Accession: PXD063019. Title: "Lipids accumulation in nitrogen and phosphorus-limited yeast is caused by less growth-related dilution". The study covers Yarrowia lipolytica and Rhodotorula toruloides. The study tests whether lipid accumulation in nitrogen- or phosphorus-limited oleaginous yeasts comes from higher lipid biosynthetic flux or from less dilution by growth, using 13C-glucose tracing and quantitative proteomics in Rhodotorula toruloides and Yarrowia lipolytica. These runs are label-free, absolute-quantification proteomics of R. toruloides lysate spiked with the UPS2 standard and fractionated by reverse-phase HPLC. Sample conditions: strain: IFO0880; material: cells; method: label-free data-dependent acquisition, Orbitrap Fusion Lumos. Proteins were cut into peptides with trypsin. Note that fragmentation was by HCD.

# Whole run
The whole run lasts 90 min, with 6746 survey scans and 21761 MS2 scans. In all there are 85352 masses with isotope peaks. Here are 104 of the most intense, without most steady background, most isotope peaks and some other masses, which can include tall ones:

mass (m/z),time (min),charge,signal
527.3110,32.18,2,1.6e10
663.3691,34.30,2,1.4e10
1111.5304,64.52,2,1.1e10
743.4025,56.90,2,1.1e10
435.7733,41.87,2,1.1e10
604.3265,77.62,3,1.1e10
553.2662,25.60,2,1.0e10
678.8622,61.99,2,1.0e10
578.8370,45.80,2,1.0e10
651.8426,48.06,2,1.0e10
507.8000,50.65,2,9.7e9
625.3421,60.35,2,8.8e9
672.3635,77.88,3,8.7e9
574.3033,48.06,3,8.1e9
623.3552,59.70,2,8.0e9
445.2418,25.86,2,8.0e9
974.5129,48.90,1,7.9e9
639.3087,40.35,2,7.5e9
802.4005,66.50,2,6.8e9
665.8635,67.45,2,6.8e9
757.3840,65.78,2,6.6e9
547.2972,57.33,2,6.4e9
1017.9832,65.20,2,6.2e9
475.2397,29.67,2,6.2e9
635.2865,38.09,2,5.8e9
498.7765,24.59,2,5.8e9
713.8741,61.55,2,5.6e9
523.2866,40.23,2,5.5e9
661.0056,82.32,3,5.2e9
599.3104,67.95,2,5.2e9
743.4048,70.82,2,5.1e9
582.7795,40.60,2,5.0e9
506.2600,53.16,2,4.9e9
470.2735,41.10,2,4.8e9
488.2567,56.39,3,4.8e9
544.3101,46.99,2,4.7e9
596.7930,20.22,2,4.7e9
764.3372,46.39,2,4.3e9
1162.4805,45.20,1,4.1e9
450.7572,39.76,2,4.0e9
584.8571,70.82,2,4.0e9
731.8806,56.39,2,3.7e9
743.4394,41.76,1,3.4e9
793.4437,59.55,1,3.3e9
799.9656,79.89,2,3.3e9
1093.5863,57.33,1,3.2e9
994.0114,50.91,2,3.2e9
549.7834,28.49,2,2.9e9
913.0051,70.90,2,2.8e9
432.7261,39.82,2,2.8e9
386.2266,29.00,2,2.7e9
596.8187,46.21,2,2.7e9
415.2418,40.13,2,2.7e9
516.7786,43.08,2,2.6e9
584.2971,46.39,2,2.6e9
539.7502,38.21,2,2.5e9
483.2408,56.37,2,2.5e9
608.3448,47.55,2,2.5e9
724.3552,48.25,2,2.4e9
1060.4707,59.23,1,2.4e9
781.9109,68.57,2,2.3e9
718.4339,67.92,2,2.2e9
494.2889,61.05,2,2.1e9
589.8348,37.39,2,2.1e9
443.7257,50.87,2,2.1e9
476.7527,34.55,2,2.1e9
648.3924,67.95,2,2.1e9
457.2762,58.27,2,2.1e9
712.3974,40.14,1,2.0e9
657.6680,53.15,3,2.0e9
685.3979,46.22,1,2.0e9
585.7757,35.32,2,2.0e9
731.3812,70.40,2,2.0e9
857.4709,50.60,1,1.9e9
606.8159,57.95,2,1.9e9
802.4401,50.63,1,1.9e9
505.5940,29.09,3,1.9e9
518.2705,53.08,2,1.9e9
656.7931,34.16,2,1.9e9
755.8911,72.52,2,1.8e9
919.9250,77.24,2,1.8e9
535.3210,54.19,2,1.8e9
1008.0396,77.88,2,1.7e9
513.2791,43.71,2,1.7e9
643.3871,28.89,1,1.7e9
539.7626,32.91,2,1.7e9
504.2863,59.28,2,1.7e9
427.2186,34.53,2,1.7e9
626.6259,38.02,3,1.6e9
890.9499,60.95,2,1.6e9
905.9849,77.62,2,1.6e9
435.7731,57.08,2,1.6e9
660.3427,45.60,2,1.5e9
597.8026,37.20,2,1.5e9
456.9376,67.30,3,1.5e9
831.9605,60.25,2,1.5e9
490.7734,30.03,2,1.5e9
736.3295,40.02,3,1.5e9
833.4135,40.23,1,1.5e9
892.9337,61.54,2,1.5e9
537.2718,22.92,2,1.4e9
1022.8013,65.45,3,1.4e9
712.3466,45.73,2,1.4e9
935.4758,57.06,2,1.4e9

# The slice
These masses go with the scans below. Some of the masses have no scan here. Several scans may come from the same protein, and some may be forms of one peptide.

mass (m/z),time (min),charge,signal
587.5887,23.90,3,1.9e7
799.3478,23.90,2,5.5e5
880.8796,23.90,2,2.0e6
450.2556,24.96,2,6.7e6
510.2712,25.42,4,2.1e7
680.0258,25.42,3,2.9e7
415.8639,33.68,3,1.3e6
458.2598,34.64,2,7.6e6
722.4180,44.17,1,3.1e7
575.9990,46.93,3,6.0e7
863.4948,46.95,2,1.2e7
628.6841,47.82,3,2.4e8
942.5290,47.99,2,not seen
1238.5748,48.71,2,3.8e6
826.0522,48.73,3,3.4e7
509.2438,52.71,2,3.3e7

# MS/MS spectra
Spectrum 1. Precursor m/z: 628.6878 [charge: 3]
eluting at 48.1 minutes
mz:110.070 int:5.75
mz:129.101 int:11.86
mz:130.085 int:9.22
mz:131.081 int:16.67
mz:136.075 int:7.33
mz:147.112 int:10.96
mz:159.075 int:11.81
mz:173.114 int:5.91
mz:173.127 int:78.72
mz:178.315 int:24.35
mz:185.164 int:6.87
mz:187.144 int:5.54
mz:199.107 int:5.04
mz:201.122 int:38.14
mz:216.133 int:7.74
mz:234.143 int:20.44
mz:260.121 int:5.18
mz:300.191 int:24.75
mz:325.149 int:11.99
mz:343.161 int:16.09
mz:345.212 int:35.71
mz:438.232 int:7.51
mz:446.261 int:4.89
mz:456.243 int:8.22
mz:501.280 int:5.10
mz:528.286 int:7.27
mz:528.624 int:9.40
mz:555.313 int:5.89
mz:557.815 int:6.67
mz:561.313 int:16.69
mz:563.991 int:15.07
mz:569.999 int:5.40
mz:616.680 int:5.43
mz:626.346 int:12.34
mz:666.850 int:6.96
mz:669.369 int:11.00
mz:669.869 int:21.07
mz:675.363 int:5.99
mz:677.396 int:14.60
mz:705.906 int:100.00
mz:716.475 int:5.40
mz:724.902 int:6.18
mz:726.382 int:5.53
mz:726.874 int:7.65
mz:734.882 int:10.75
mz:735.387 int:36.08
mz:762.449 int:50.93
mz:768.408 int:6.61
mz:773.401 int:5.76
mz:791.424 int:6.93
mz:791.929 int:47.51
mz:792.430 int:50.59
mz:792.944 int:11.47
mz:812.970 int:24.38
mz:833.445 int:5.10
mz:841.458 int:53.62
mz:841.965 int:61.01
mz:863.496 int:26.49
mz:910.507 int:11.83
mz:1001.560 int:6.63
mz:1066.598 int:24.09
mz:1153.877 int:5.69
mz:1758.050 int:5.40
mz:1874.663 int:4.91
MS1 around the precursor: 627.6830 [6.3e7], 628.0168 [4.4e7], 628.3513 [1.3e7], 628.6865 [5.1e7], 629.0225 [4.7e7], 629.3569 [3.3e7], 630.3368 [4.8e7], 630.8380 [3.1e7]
Ranked matches: {"SATTLGVGISRPSAIQPTK": "strong"}
From: Isocitrate dehydrogenase [NAD] subunit 1, mitochondrial (Rt10032_c07g3058, A0A511KF91)
Fragment ions: y14 2+ = 705.906; y15 2+ = 762.449; y3 = 345.212; y17 2+ = 863.496; y16 2+ = 812.970; y10-H2O = 1066.598; a2 = 131.081; b4-H2O = 343.161; y13 2+ = 677.396; y1-H2O = 129.101; b2 = 159.075; y1 = 147.112; y1-NH3 = 130.085; b5-H2O = 456.243; b3 = 260.121

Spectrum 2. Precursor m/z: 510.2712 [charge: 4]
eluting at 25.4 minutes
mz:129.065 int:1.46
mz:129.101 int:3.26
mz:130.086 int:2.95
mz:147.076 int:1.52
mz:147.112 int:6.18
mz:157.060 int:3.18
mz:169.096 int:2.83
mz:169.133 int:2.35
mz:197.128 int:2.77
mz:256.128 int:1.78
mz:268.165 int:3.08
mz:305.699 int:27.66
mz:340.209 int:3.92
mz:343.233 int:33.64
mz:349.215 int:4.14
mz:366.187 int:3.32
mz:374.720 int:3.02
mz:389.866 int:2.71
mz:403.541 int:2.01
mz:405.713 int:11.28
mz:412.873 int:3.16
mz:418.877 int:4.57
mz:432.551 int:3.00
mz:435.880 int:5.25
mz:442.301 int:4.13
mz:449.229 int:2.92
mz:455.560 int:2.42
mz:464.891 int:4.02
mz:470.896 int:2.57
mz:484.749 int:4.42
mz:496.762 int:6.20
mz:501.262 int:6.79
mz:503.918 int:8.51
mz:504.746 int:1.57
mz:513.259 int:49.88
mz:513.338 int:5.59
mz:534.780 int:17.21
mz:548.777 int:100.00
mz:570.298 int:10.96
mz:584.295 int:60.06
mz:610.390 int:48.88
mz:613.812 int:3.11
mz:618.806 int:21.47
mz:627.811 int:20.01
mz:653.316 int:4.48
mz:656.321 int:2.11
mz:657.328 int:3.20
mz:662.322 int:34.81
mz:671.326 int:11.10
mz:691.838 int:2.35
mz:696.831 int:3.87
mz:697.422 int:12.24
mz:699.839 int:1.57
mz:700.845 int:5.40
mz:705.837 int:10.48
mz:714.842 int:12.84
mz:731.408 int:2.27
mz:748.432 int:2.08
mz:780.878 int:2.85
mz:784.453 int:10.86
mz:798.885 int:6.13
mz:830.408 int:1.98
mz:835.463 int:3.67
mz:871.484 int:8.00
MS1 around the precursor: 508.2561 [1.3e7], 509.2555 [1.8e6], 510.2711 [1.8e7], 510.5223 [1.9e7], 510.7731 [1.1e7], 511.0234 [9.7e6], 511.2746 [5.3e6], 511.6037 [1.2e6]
Ranked matches: {"RPRPSTDSAGAASSSPAVPVK": "very strong"}
From: Ubiquitin carboxyl-terminal hydrolase (AAT19DRAFT_16171, A0A2T0A5X8)
Fragment ions: b11 2+ = 548.777; b12 2+ = 584.295; b10 2+ = 513.259; y6 = 610.390; b14-H2O 2+ = 662.322; y3 = 343.233; y6 2+ = 305.699; b13-H2O 2+ = 618.806; b13 2+ = 627.811; b15 2+ = 714.842; y7 = 697.422; b7 2+ = 405.713; b14 2+ = 671.326; y8 = 784.453; b15-H2O 2+ = 705.837; y9 = 871.484; y1 = 147.112; b17 2+ = 798.885; y5 = 513.338; b13 3+ = 418.877; b9 2+ = 484.749; y7 2+ = 349.215; y4 = 442.301; y7-H2O 2+ = 340.209; b11 3+ = 366.187; y1-H2O = 129.101; int PAV = 268.165; y1-NH3 = 130.086; b8 2+ = 449.229; int PA = 169.096; int VP = 197.128; b12 3+ = 389.866; int VP-CO = 169.133; int SPA = 256.128; b10-NH3 2+ = 504.746; int AG = 129.065

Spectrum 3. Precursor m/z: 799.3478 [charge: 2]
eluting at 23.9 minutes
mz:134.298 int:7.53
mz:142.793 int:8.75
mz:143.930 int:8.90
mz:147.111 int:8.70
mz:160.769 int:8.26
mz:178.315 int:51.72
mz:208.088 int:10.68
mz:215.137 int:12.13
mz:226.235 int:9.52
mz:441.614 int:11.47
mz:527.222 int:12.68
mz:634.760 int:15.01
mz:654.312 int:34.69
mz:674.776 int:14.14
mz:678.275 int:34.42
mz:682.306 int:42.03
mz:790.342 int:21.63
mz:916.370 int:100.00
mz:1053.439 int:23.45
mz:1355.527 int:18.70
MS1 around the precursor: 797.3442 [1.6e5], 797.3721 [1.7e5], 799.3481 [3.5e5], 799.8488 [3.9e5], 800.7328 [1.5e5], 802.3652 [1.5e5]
Ranked matches: {"LESSQHPSENNC(+125.05)K": "strong"}
From: Ubiquitin carboxyl-terminal hydrolase (AAT19DRAFT_16171, A0A2T0A5X8)
Fragment ions: y7 = 916.370; b6 = 682.306; a6 = 654.312; y11 2+ = 678.275; y8 = 1053.439; precursor-H2O 2+ = 790.342; y10 2+ = 634.760; y8 2+ = 527.222; a2 = 215.137; y1 = 147.111

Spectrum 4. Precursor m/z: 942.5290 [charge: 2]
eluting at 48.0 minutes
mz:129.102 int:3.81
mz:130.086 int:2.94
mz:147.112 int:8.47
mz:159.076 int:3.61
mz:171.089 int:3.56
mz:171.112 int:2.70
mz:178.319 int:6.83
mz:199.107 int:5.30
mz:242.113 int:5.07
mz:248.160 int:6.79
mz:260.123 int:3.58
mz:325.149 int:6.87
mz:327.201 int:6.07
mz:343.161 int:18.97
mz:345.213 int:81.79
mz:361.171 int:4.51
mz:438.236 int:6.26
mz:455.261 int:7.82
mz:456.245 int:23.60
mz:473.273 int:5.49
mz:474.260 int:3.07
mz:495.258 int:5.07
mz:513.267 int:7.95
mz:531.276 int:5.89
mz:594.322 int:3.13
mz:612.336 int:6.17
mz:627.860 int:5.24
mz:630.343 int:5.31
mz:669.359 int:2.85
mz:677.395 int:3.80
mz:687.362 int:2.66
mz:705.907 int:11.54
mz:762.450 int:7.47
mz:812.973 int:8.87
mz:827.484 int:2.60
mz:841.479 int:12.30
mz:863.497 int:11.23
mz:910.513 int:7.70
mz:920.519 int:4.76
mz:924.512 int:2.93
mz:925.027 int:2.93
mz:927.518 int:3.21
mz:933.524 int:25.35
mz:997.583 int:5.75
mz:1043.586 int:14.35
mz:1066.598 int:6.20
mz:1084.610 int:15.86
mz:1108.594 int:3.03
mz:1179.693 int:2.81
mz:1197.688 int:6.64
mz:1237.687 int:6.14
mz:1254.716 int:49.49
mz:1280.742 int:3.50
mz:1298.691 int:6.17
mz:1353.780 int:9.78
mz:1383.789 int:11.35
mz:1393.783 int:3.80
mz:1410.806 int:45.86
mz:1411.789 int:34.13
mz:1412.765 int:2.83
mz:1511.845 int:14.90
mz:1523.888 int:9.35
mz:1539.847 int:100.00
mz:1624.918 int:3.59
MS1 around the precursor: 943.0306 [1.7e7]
The same neutral mass as scan 1, at another charge and at about the same time. Recurring here: scan 1's b3, y1, y3, y13 2+, y14 2+, y15 2+, y16 2+ and y17 2+.
Ranked matches: {"SATTLGVGISRPSAIQPTK": "very strong"}
From: Isocitrate dehydrogenase [NAD] subunit 1, mitochondrial (Rt10032_c07g3058, A0A511KF91)
Fragment ions: b16 = 1539.847; y3 = 345.213; y12 = 1254.716; y14 = 1410.806; b15 = 1411.789; precursor-H2O 2+ = 933.524; b5-H2O = 456.245; b4-H2O = 343.161; y10 = 1084.610; a16 = 1511.845; b11 = 1043.586; y8 = 841.479; y14 2+ = 705.907; a15 = 1383.789; y17 2+ = 863.497; y13 = 1353.780; y15 = 1523.888; y16 2+ = 812.973; y1 = 147.112; b6-H2O = 513.267; y4-H2O = 455.261; y15 2+ = 762.450; y2 = 248.160; y11 = 1197.688; y10-H2O = 1066.598; b7-H2O = 612.336; b14 = 1298.691; y12-NH3 = 1237.687; y3-H2O = 327.201; b6 = 531.276; y9 = 997.583; y4 = 473.273; b7 = 630.343; int PT = 199.107; y12 2+ = 627.860; b3-H2O = 242.113; b4 = 361.171; y1-H2O = 129.102; y13 2+ = 677.395; b15-H2O = 1393.783; b2 = 159.076; y16 = 1624.918; b3 = 260.123; int PSAIQP = 594.322; b5 = 474.260; y1-NH3 = 130.086; b8-H2O = 669.359; y11-H2O = 1179.693; int LG = 171.112; b8 = 687.362

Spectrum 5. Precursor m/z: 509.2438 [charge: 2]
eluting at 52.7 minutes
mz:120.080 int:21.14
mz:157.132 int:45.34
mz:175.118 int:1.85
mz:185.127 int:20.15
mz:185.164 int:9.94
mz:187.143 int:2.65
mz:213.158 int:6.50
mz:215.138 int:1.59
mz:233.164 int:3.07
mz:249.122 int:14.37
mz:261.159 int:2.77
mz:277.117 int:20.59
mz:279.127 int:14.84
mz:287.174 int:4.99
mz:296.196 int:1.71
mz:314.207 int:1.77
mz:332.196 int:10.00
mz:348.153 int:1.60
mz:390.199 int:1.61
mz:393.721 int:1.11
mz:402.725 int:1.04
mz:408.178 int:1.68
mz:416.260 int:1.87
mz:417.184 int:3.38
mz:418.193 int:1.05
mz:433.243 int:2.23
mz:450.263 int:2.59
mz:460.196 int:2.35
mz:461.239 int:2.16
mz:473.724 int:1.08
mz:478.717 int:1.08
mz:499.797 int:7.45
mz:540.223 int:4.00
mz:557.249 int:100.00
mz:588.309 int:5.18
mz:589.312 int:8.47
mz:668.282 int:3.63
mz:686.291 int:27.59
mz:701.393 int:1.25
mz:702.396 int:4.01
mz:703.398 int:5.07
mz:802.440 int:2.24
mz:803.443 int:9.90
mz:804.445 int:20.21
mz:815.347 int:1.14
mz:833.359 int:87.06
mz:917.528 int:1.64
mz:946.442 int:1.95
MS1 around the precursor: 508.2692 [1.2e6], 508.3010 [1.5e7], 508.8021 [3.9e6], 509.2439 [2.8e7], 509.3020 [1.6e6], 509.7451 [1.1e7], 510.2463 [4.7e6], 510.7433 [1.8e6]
Ranked matches: {"ALFEPGC(+125.05)R": "very strong"}
From: Isocitrate dehydrogenase [NAD] subunit 1, mitochondrial (Rt10032_c07g3058, A0A511KF91)
Fragment ions: y4 = 557.249; y6 = 833.359; a2 = 157.132; y5 = 686.291; imm F = 120.080; int FE = 277.117; b2 = 185.127; y4 2+ = 279.127; int FE-CO = 249.122; b3 = 332.196; y4-NH3 = 540.223; y5-H2O = 668.282; y6 2+ = 417.184; int LF-CO = 233.164; int LF = 261.159; y3 = 460.196; a4 = 433.243; b4 = 461.239; y7 = 946.442; y1 = 175.118; y6-H2O 2+ = 408.178; int LFE = 390.199; y6-H2O = 815.347; y7 2+ = 473.724

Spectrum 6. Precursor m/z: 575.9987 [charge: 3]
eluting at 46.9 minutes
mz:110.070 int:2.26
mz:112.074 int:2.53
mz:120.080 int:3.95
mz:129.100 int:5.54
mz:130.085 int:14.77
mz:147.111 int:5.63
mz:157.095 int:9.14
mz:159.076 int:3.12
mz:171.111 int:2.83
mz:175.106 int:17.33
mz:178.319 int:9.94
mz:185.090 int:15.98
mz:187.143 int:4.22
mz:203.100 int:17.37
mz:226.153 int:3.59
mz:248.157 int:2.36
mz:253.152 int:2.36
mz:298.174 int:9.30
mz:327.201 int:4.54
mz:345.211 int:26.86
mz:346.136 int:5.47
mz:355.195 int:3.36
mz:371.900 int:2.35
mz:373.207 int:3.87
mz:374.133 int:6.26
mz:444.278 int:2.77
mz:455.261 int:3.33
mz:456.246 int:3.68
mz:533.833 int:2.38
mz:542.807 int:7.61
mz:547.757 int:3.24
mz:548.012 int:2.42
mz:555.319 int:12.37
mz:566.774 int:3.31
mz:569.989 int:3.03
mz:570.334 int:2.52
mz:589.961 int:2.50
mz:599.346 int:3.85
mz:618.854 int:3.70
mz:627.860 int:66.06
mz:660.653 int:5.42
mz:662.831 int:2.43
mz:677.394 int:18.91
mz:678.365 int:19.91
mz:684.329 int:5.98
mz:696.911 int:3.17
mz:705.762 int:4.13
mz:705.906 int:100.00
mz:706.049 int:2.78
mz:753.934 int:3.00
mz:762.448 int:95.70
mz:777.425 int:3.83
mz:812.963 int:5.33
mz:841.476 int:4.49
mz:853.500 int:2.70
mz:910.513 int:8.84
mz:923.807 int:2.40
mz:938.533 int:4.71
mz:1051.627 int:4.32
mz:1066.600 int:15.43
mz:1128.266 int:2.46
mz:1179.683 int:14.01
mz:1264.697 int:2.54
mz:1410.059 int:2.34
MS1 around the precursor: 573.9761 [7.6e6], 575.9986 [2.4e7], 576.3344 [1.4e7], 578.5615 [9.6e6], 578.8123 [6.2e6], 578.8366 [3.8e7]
Against scan 1, this peptide measures about 158.07 Da lighter. The peaks in common include scan 1's y1, y3, y13 2+, y14 2+, y15 2+ and y16 2+.
Ranked matches: {"TTLGVGISRPSAIQPTK": "very strong"}
From: Isocitrate dehydrogenase [NAD] subunit 1, mitochondrial (Rt10032_c07g3058, A0A511KF91)
Fragment ions: y14 2+ = 705.906; y15 2+ = 762.448; y12 2+ = 627.860; y3 = 345.211; y13 2+ = 677.394; b2 = 203.100; a2 = 175.106; b2-H2O = 185.090; y10-H2O = 1066.600; y1-NH3 = 130.085; y11-H2O = 1179.683; b3-H2O = 298.174; int GV = 157.095; y10 2+ = 542.807; y1 = 147.111; y1-H2O = 129.100; y16 2+ = 812.963; y3-H2O = 327.201; y8 = 841.476; b4 = 373.207; y11 2+ = 599.346; b13-NH3 2+ = 618.854; y4-NH3 = 456.246; b4-H2O = 355.195; y4-H2O = 455.261; y14-H2O 2+ = 696.911; int SA = 159.076; precursor-H2O 3+ = 569.989; y15-NH3 2+ = 753.934; int LG = 171.111; precursor-NH3 3+ = 570.334; y2 = 248.157

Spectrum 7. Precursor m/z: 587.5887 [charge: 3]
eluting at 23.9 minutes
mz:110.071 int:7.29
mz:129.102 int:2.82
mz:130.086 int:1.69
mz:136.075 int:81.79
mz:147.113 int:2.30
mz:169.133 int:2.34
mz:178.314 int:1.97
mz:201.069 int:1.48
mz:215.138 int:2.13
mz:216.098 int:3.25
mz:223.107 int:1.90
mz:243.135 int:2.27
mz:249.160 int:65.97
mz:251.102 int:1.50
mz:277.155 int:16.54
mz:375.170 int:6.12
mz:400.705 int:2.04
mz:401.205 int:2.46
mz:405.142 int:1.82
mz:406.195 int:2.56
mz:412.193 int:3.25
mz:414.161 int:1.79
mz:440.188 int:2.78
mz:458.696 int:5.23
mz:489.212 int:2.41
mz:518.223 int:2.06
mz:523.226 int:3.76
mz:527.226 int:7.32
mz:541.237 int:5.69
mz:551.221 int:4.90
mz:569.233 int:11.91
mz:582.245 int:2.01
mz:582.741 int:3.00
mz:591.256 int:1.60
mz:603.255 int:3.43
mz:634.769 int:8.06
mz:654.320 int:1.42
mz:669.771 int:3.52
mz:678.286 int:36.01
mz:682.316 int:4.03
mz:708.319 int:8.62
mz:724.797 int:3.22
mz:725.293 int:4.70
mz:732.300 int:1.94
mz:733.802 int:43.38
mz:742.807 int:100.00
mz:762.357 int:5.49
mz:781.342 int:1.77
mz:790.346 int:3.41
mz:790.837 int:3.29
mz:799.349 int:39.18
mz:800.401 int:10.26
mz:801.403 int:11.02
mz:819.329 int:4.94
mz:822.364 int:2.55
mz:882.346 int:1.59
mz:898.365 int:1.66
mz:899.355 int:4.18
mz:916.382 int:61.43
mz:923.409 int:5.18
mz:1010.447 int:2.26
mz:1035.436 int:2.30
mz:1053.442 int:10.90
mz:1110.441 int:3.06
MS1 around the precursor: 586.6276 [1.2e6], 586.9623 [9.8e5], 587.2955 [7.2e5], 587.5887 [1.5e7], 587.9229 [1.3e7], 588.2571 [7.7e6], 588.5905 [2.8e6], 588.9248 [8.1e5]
Compared with scan 3, this peptide measures about 163.06 Da heavier. The two peak together, so the shorter may have broken off the longer in the ion source. Shared peaks include scan 3's y1, y7, y8, y8 2+, y10 2+ and y11 2+.
Ranked matches: {"YLESSQHPSENNC(+125.05)K": "very strong"}
From: Ubiquitin carboxyl-terminal hydrolase (AAT19DRAFT_16171, A0A2T0A5X8)
Fragment ions: y12 2+ = 742.807; imm Y = 136.075; a2 = 249.160; y7 = 916.382; y12-H2O 2+ = 733.802; y13 2+ = 799.349; y11 2+ = 678.286; b2 = 277.155; y8 = 1053.442; b6 = 708.319; y10 2+ = 634.769; y8 2+ = 527.226; imm H = 110.071; y2 = 375.170; y7 2+ = 458.696; y6 = 819.329; y7-NH3 = 899.355; y11-NH3 2+ = 669.771; y4 = 603.255; y13-H2O 2+ = 790.346; y13-NH3 2+ = 790.837; int SQ = 216.098; y9-NH3 2+ = 582.741; y1-H2O = 129.102; int SSQH = 440.188; b3 = 406.195; y3 = 489.212; y1 = 147.113; y8-H2O = 1035.436; int LE = 243.135; int LE-CO = 215.138; y8-H2O 2+ = 518.223; y9-H2O 2+ = 582.245; y5 = 732.300; y1-NH3 = 130.086; y7-H2O = 898.365; y9 2+ = 591.256

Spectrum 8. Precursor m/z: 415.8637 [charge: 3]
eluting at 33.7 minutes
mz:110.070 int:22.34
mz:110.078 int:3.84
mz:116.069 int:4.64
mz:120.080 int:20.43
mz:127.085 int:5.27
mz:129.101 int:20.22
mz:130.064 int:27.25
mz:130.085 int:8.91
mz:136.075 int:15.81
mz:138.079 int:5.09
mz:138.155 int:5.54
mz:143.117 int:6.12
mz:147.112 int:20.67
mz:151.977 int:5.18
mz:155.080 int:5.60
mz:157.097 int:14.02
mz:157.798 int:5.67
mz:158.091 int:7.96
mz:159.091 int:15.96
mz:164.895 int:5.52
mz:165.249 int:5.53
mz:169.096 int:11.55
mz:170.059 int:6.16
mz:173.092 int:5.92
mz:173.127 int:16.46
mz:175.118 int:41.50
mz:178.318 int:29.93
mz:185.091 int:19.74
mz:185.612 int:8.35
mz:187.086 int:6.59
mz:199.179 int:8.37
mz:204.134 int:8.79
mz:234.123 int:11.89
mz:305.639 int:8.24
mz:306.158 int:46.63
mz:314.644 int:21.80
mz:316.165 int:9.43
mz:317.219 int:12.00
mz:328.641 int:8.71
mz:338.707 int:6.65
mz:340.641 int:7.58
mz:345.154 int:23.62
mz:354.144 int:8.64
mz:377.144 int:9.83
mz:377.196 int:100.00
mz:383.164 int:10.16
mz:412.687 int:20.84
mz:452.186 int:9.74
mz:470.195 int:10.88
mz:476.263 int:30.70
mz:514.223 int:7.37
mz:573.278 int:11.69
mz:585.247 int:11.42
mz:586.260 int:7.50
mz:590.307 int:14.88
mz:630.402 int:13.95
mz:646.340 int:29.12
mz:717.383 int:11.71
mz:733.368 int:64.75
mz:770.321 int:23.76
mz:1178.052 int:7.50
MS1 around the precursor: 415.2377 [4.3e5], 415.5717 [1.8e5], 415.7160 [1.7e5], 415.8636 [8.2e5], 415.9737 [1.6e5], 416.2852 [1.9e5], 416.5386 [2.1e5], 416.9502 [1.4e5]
Ranked matches: {"SGHTSWNVAMR": "very strong"}
From: Isocitrate dehydrogenase [NAD] subunit 1, mitochondrial (Rt10032_c07g3058, A0A511KF91)
Fragment ions: y3 = 377.196; y2 = 306.158; y1 = 175.118; y4 = 476.263; b7 = 770.321; imm H = 110.070; imm W = 159.091; y5 = 590.307; y5-NH3 = 573.278; b5 = 470.195; b4 = 383.164; b7-NH3 2+ = 377.144; b5-H2O = 452.186; b6 2+ = 328.641; y1-NH3 = 158.091

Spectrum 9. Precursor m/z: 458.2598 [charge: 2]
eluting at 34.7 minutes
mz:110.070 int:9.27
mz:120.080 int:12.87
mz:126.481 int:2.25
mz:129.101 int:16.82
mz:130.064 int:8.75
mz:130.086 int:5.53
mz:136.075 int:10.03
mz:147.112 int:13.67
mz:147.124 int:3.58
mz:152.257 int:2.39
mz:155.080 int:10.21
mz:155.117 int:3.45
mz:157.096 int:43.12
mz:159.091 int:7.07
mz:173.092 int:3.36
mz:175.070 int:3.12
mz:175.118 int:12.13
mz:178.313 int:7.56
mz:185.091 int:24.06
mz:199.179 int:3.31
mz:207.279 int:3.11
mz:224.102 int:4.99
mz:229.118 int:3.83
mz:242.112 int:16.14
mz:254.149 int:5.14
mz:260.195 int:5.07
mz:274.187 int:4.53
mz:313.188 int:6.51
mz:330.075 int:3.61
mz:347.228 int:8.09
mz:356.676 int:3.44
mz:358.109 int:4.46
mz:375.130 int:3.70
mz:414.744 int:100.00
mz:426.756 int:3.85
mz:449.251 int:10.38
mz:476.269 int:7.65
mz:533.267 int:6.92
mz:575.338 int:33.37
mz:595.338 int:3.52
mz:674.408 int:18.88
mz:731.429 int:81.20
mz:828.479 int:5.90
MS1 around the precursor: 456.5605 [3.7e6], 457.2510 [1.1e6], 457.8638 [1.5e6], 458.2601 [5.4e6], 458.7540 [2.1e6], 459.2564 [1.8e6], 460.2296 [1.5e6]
Ranked matches: {"SPGVVESLK": "very strong"}
From: Isocitrate dehydrogenase [NAD] subunit 1, mitochondrial (Rt10032_c07g3058, A0A511KF91)
Fragment ions: y8 2+ = 414.744; y7 = 731.429; a2 = 157.096; y5 = 575.338; b2 = 185.091; y6 = 674.408; y1-H2O = 129.101; b3 = 242.112; y1 = 147.112; precursor-H2O 2+ = 449.251; int PG = 155.080; y3 = 347.228; y4 = 476.269; y8 = 828.479; y1-NH3 = 130.086; int PGV = 254.149; y2 = 260.195; b3-H2O = 224.102; int VE = 229.118

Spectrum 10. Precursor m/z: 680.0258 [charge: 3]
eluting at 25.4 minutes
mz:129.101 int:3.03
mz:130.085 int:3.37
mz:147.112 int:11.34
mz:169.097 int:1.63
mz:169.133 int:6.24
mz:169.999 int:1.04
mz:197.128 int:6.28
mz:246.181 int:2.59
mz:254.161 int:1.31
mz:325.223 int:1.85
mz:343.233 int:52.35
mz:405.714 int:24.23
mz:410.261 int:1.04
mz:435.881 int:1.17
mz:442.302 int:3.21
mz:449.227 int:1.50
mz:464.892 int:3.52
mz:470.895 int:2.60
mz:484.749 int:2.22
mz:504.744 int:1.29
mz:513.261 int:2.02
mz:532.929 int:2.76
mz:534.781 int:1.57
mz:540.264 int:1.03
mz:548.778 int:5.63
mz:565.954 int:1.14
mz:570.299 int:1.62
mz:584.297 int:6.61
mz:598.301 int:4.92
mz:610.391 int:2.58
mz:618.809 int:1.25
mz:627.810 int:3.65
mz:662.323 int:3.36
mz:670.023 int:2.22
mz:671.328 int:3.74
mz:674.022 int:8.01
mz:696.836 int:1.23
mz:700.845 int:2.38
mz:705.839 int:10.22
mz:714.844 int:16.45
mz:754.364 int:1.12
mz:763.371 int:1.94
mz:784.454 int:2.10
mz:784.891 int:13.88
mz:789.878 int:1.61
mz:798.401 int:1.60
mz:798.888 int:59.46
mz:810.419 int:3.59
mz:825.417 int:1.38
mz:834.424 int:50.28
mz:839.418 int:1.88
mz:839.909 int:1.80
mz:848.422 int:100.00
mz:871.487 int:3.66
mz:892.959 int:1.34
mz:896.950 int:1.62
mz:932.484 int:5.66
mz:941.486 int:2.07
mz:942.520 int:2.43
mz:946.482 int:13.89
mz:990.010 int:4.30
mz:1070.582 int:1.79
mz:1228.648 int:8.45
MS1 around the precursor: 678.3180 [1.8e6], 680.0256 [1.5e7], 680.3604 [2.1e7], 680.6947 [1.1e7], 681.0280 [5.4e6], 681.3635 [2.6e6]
Same neutral mass as scan 2, in a different charge state and at about the same time. Recurring here: scan 2's b15 2+, b17 2+, y1, y3, y4, y6, y8 and y9.
Ranked matches: {"RPRPSTDSAGAASSSPAVPVK": "very strong"}
From: Ubiquitin carboxyl-terminal hydrolase (AAT19DRAFT_16171, A0A2T0A5X8)
Fragment ions: b18 2+ = 848.422; b17 2+ = 798.888; y3 = 343.233; b7 2+ = 405.714; b15 2+ = 714.844; b20 2+ = 946.482; y1 = 147.112; b15-H2O 2+ = 705.839; y14 = 1228.648; precursor-H2O 3+ = 674.022; b12 2+ = 584.297; int VP = 197.128; int VP-CO = 169.133; y20-H2O 2+ = 932.484; b11 2+ = 548.778; b14 2+ = 671.328; y9 = 871.487; b13 2+ = 627.810; b7 = 810.419; y1-NH3 = 130.085; b14-H2O 2+ = 662.323; y4 = 442.302; y1-H2O = 129.101; y2 = 246.181; y6 = 610.391; y10 = 942.520; b9 2+ = 484.749; y8 = 784.454; y20 2+ = 941.486; b10 2+ = 513.261; b16 2+ = 763.371; b18-H2O 2+ = 839.418; y3-H2O = 325.223; b18-NH3 2+ = 839.909; y12 = 1070.582; int PA = 169.097; b19 2+ = 896.950; b17-H2O 2+ = 789.878; b8 2+ = 449.227; y19 2+ = 892.959; b2 = 254.161; b10-NH3 2+ = 504.744; b13-H2O 2+ = 618.809; b16-H2O 2+ = 754.364; b3 = 410.261; b11-NH3 2+ = 540.264

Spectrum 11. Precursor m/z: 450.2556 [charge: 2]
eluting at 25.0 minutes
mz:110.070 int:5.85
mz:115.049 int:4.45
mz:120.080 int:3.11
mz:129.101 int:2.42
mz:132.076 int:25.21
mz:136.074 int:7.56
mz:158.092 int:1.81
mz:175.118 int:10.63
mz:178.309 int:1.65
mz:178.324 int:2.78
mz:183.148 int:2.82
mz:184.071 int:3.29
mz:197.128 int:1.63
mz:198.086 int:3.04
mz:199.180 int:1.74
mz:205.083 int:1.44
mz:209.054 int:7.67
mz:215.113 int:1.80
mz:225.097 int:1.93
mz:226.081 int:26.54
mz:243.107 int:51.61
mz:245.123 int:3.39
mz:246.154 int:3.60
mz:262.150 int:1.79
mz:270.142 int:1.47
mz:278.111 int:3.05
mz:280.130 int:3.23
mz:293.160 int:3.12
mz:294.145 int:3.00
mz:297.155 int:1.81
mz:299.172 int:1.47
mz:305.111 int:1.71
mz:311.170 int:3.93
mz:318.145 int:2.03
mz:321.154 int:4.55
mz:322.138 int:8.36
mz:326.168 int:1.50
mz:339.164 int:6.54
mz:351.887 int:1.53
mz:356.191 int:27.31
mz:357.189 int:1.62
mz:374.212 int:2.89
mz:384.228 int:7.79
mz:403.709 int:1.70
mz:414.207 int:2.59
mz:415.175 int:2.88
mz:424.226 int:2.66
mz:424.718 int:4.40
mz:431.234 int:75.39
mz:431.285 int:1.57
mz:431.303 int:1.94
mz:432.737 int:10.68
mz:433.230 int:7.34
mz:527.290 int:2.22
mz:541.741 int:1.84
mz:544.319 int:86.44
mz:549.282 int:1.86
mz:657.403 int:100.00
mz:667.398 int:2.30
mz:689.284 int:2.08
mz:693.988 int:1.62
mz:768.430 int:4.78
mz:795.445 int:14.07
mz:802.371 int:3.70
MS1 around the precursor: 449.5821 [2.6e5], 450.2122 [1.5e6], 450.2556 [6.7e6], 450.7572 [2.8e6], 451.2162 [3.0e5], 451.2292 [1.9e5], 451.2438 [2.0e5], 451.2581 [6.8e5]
Ranked matches: {"NQLIGQAR": "very strong"}
From: a variant or close relative of Isocitrate dehydrogenase [NAD] subunit 1, mitochondrial (Rt10032_c07g3058, A0A511KF91)
Fragment ions: y6 = 657.403; y5 = 544.319; y4 = 431.234; b2 = 243.107; b3 = 356.191; b2-NH3 = 226.081; y1 = 175.118; b3-NH3 = 339.164; y7-NH3 = 768.430; y2 = 246.154; y3 = 374.212; y4-NH3 = 414.207; y5-NH3 = 527.290; b2-H2O = 225.097; y1-NH3 = 158.092; a2 = 215.113; y3-NH3 = 357.189; int IGQ = 299.172

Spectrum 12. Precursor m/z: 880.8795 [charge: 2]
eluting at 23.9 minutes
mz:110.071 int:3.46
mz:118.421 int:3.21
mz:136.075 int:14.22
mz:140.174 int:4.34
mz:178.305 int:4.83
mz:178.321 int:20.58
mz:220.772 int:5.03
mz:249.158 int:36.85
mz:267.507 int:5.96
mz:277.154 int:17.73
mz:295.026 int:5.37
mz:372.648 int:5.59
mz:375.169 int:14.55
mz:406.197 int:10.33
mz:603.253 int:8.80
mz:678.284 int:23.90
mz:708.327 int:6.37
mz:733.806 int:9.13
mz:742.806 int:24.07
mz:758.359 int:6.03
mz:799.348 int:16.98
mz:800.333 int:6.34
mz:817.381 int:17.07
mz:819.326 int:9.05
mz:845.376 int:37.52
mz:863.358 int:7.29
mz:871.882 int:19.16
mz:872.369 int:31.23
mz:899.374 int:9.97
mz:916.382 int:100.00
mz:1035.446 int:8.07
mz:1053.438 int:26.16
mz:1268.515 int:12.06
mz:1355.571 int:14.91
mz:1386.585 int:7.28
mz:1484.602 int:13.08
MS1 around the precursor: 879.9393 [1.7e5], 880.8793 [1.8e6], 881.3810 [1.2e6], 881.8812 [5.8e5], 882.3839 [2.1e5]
Same neutral mass as scan 7, in a different charge state and at about the same time. Recurring here: that scan's y2, y4, y6, y7, y8, y11 2+, y12 2+ and y13 2+.
Ranked matches: {"YLESSQHPSENNC(+125.05)K": "very strong"}
From: Ubiquitin carboxyl-terminal hydrolase (AAT19DRAFT_16171, A0A2T0A5X8)
Fragment ions: y7 = 916.382; b7 = 845.376; a2 = 249.158; precursor-NH3 2+ = 872.369; y8 = 1053.438; y12 2+ = 742.806; y11 2+ = 678.284; b2 = 277.154; a7 = 817.381; y13 2+ = 799.348; y11 = 1355.571; y2 = 375.169; imm Y = 136.075; y12 = 1484.602; b3 = 406.197; y12-H2O 2+ = 733.806; y6 = 819.326; y4 = 603.253; b12 = 1386.585; imm H = 110.071

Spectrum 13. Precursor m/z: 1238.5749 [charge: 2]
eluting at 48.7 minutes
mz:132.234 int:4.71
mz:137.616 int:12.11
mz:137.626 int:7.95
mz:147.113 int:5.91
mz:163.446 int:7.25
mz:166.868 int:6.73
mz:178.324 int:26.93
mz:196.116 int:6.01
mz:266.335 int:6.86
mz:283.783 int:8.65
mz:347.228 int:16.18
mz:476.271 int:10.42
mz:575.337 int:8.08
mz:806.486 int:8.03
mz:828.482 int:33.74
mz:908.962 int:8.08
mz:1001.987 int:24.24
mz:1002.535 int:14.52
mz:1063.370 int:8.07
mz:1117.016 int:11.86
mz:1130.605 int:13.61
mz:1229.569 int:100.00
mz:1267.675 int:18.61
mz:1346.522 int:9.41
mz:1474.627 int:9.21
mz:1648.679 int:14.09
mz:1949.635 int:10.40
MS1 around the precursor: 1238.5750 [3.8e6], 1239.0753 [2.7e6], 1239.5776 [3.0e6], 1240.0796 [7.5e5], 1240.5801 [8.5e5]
Relative to scan 9, this peptide measures about 1560.63 Da heavier. The peaks in common include that scan's y1, y3, y4, y5 and y8.
Ranked matches: {"ENTEGEYSGLEHQSSPGVVESLK": "very strong"}
From: Isocitrate dehydrogenase [NAD] subunit 1, mitochondrial (Rt10032_c07g3058, A0A511KF91)
Fragment ions: precursor-H2O 2+ = 1229.569; y8 = 828.482; y19 2+ = 1001.987; y12 = 1267.675; y3 = 347.228; y10 = 1002.535; b15 = 1648.679; y11 = 1130.605; y21 2+ = 1117.016; y4 = 476.271; b13 = 1474.627; y17 2+ = 908.962; y5 = 575.337; y1 = 147.113

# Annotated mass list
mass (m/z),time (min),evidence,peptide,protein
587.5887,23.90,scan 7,YLESSQHPSENNC(+125.05)K,Ubiquitin carboxyl-terminal hydrolase (A0A2T0A5X8)
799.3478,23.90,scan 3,LESSQHPSENNC(+125.05)K,Ubiquitin carboxyl-terminal hydrolase (A0A2T0A5X8)
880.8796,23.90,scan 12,YLESSQHPSENNC(+125.05)K,Ubiquitin carboxyl-terminal hydrolase (A0A2T0A5X8)
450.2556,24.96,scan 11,NQLIGQAR,"a variant or close relative of Isocitrate dehydrogenase [NAD] subunit 1, mitochondrial (A0A511KF91)"
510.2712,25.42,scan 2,RPRPSTDSAGAASSSPAVPVK,Ubiquitin carboxyl-terminal hydrolase (A0A2T0A5X8)
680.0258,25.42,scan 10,RPRPSTDSAGAASSSPAVPVK,Ubiquitin carboxyl-terminal hydrolase (A0A2T0A5X8)
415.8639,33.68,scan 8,SGHTSWNVAMR,"Isocitrate dehydrogenase [NAD] subunit 1, mitochondrial (A0A511KF91)"
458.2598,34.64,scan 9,SPGVVESLK,"Isocitrate dehydrogenase [NAD] subunit 1, mitochondrial (A0A511KF91)"
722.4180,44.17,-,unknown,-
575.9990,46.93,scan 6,TTLGVGISRPSAIQPTK,"Isocitrate dehydrogenase [NAD] subunit 1, mitochondrial (A0A511KF91)"
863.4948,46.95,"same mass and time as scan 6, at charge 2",TTLGVGISRPSAIQPTK,"Isocitrate dehydrogenase [NAD] subunit 1, mitochondrial (A0A511KF91)"
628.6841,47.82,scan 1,SATTLGVGISRPSAIQPTK,"Isocitrate dehydrogenase [NAD] subunit 1, mitochondrial (A0A511KF91)"
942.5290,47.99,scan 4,SATTLGVGISRPSAIQPTK,"Isocitrate dehydrogenase [NAD] subunit 1, mitochondrial (A0A511KF91)"
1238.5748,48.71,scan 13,ENTEGEYSGLEHQSSPGVVESLK,"Isocitrate dehydrogenase [NAD] subunit 1, mitochondrial (A0A511KF91)"
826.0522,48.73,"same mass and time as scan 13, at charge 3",ENTEGEYSGLEHQSSPGVVESLK,"Isocitrate dehydrogenase [NAD] subunit 1, mitochondrial (A0A511KF91)"
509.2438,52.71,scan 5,ALFEPGC(+125.05)R,"Isocitrate dehydrogenase [NAD] subunit 1, mitochondrial (A0A511KF91)"

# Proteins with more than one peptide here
- Scans 1, 4, 5, 6, 8, 9, 11 and 13: 7 peptides of Isocitrate dehydrogenase [NAD] subunit 1, mitochondrial (Rt10032_c07g3058, A0A511KF91) or of its close relatives.
- Scans 2, 3, 7, 10 and 12: 3 peptides of Ubiquitin carboxyl-terminal hydrolase (AAT19DRAFT_16171, A0A2T0A5X8). These scans cover residues 160-173 and 526-546 of its 656 residues.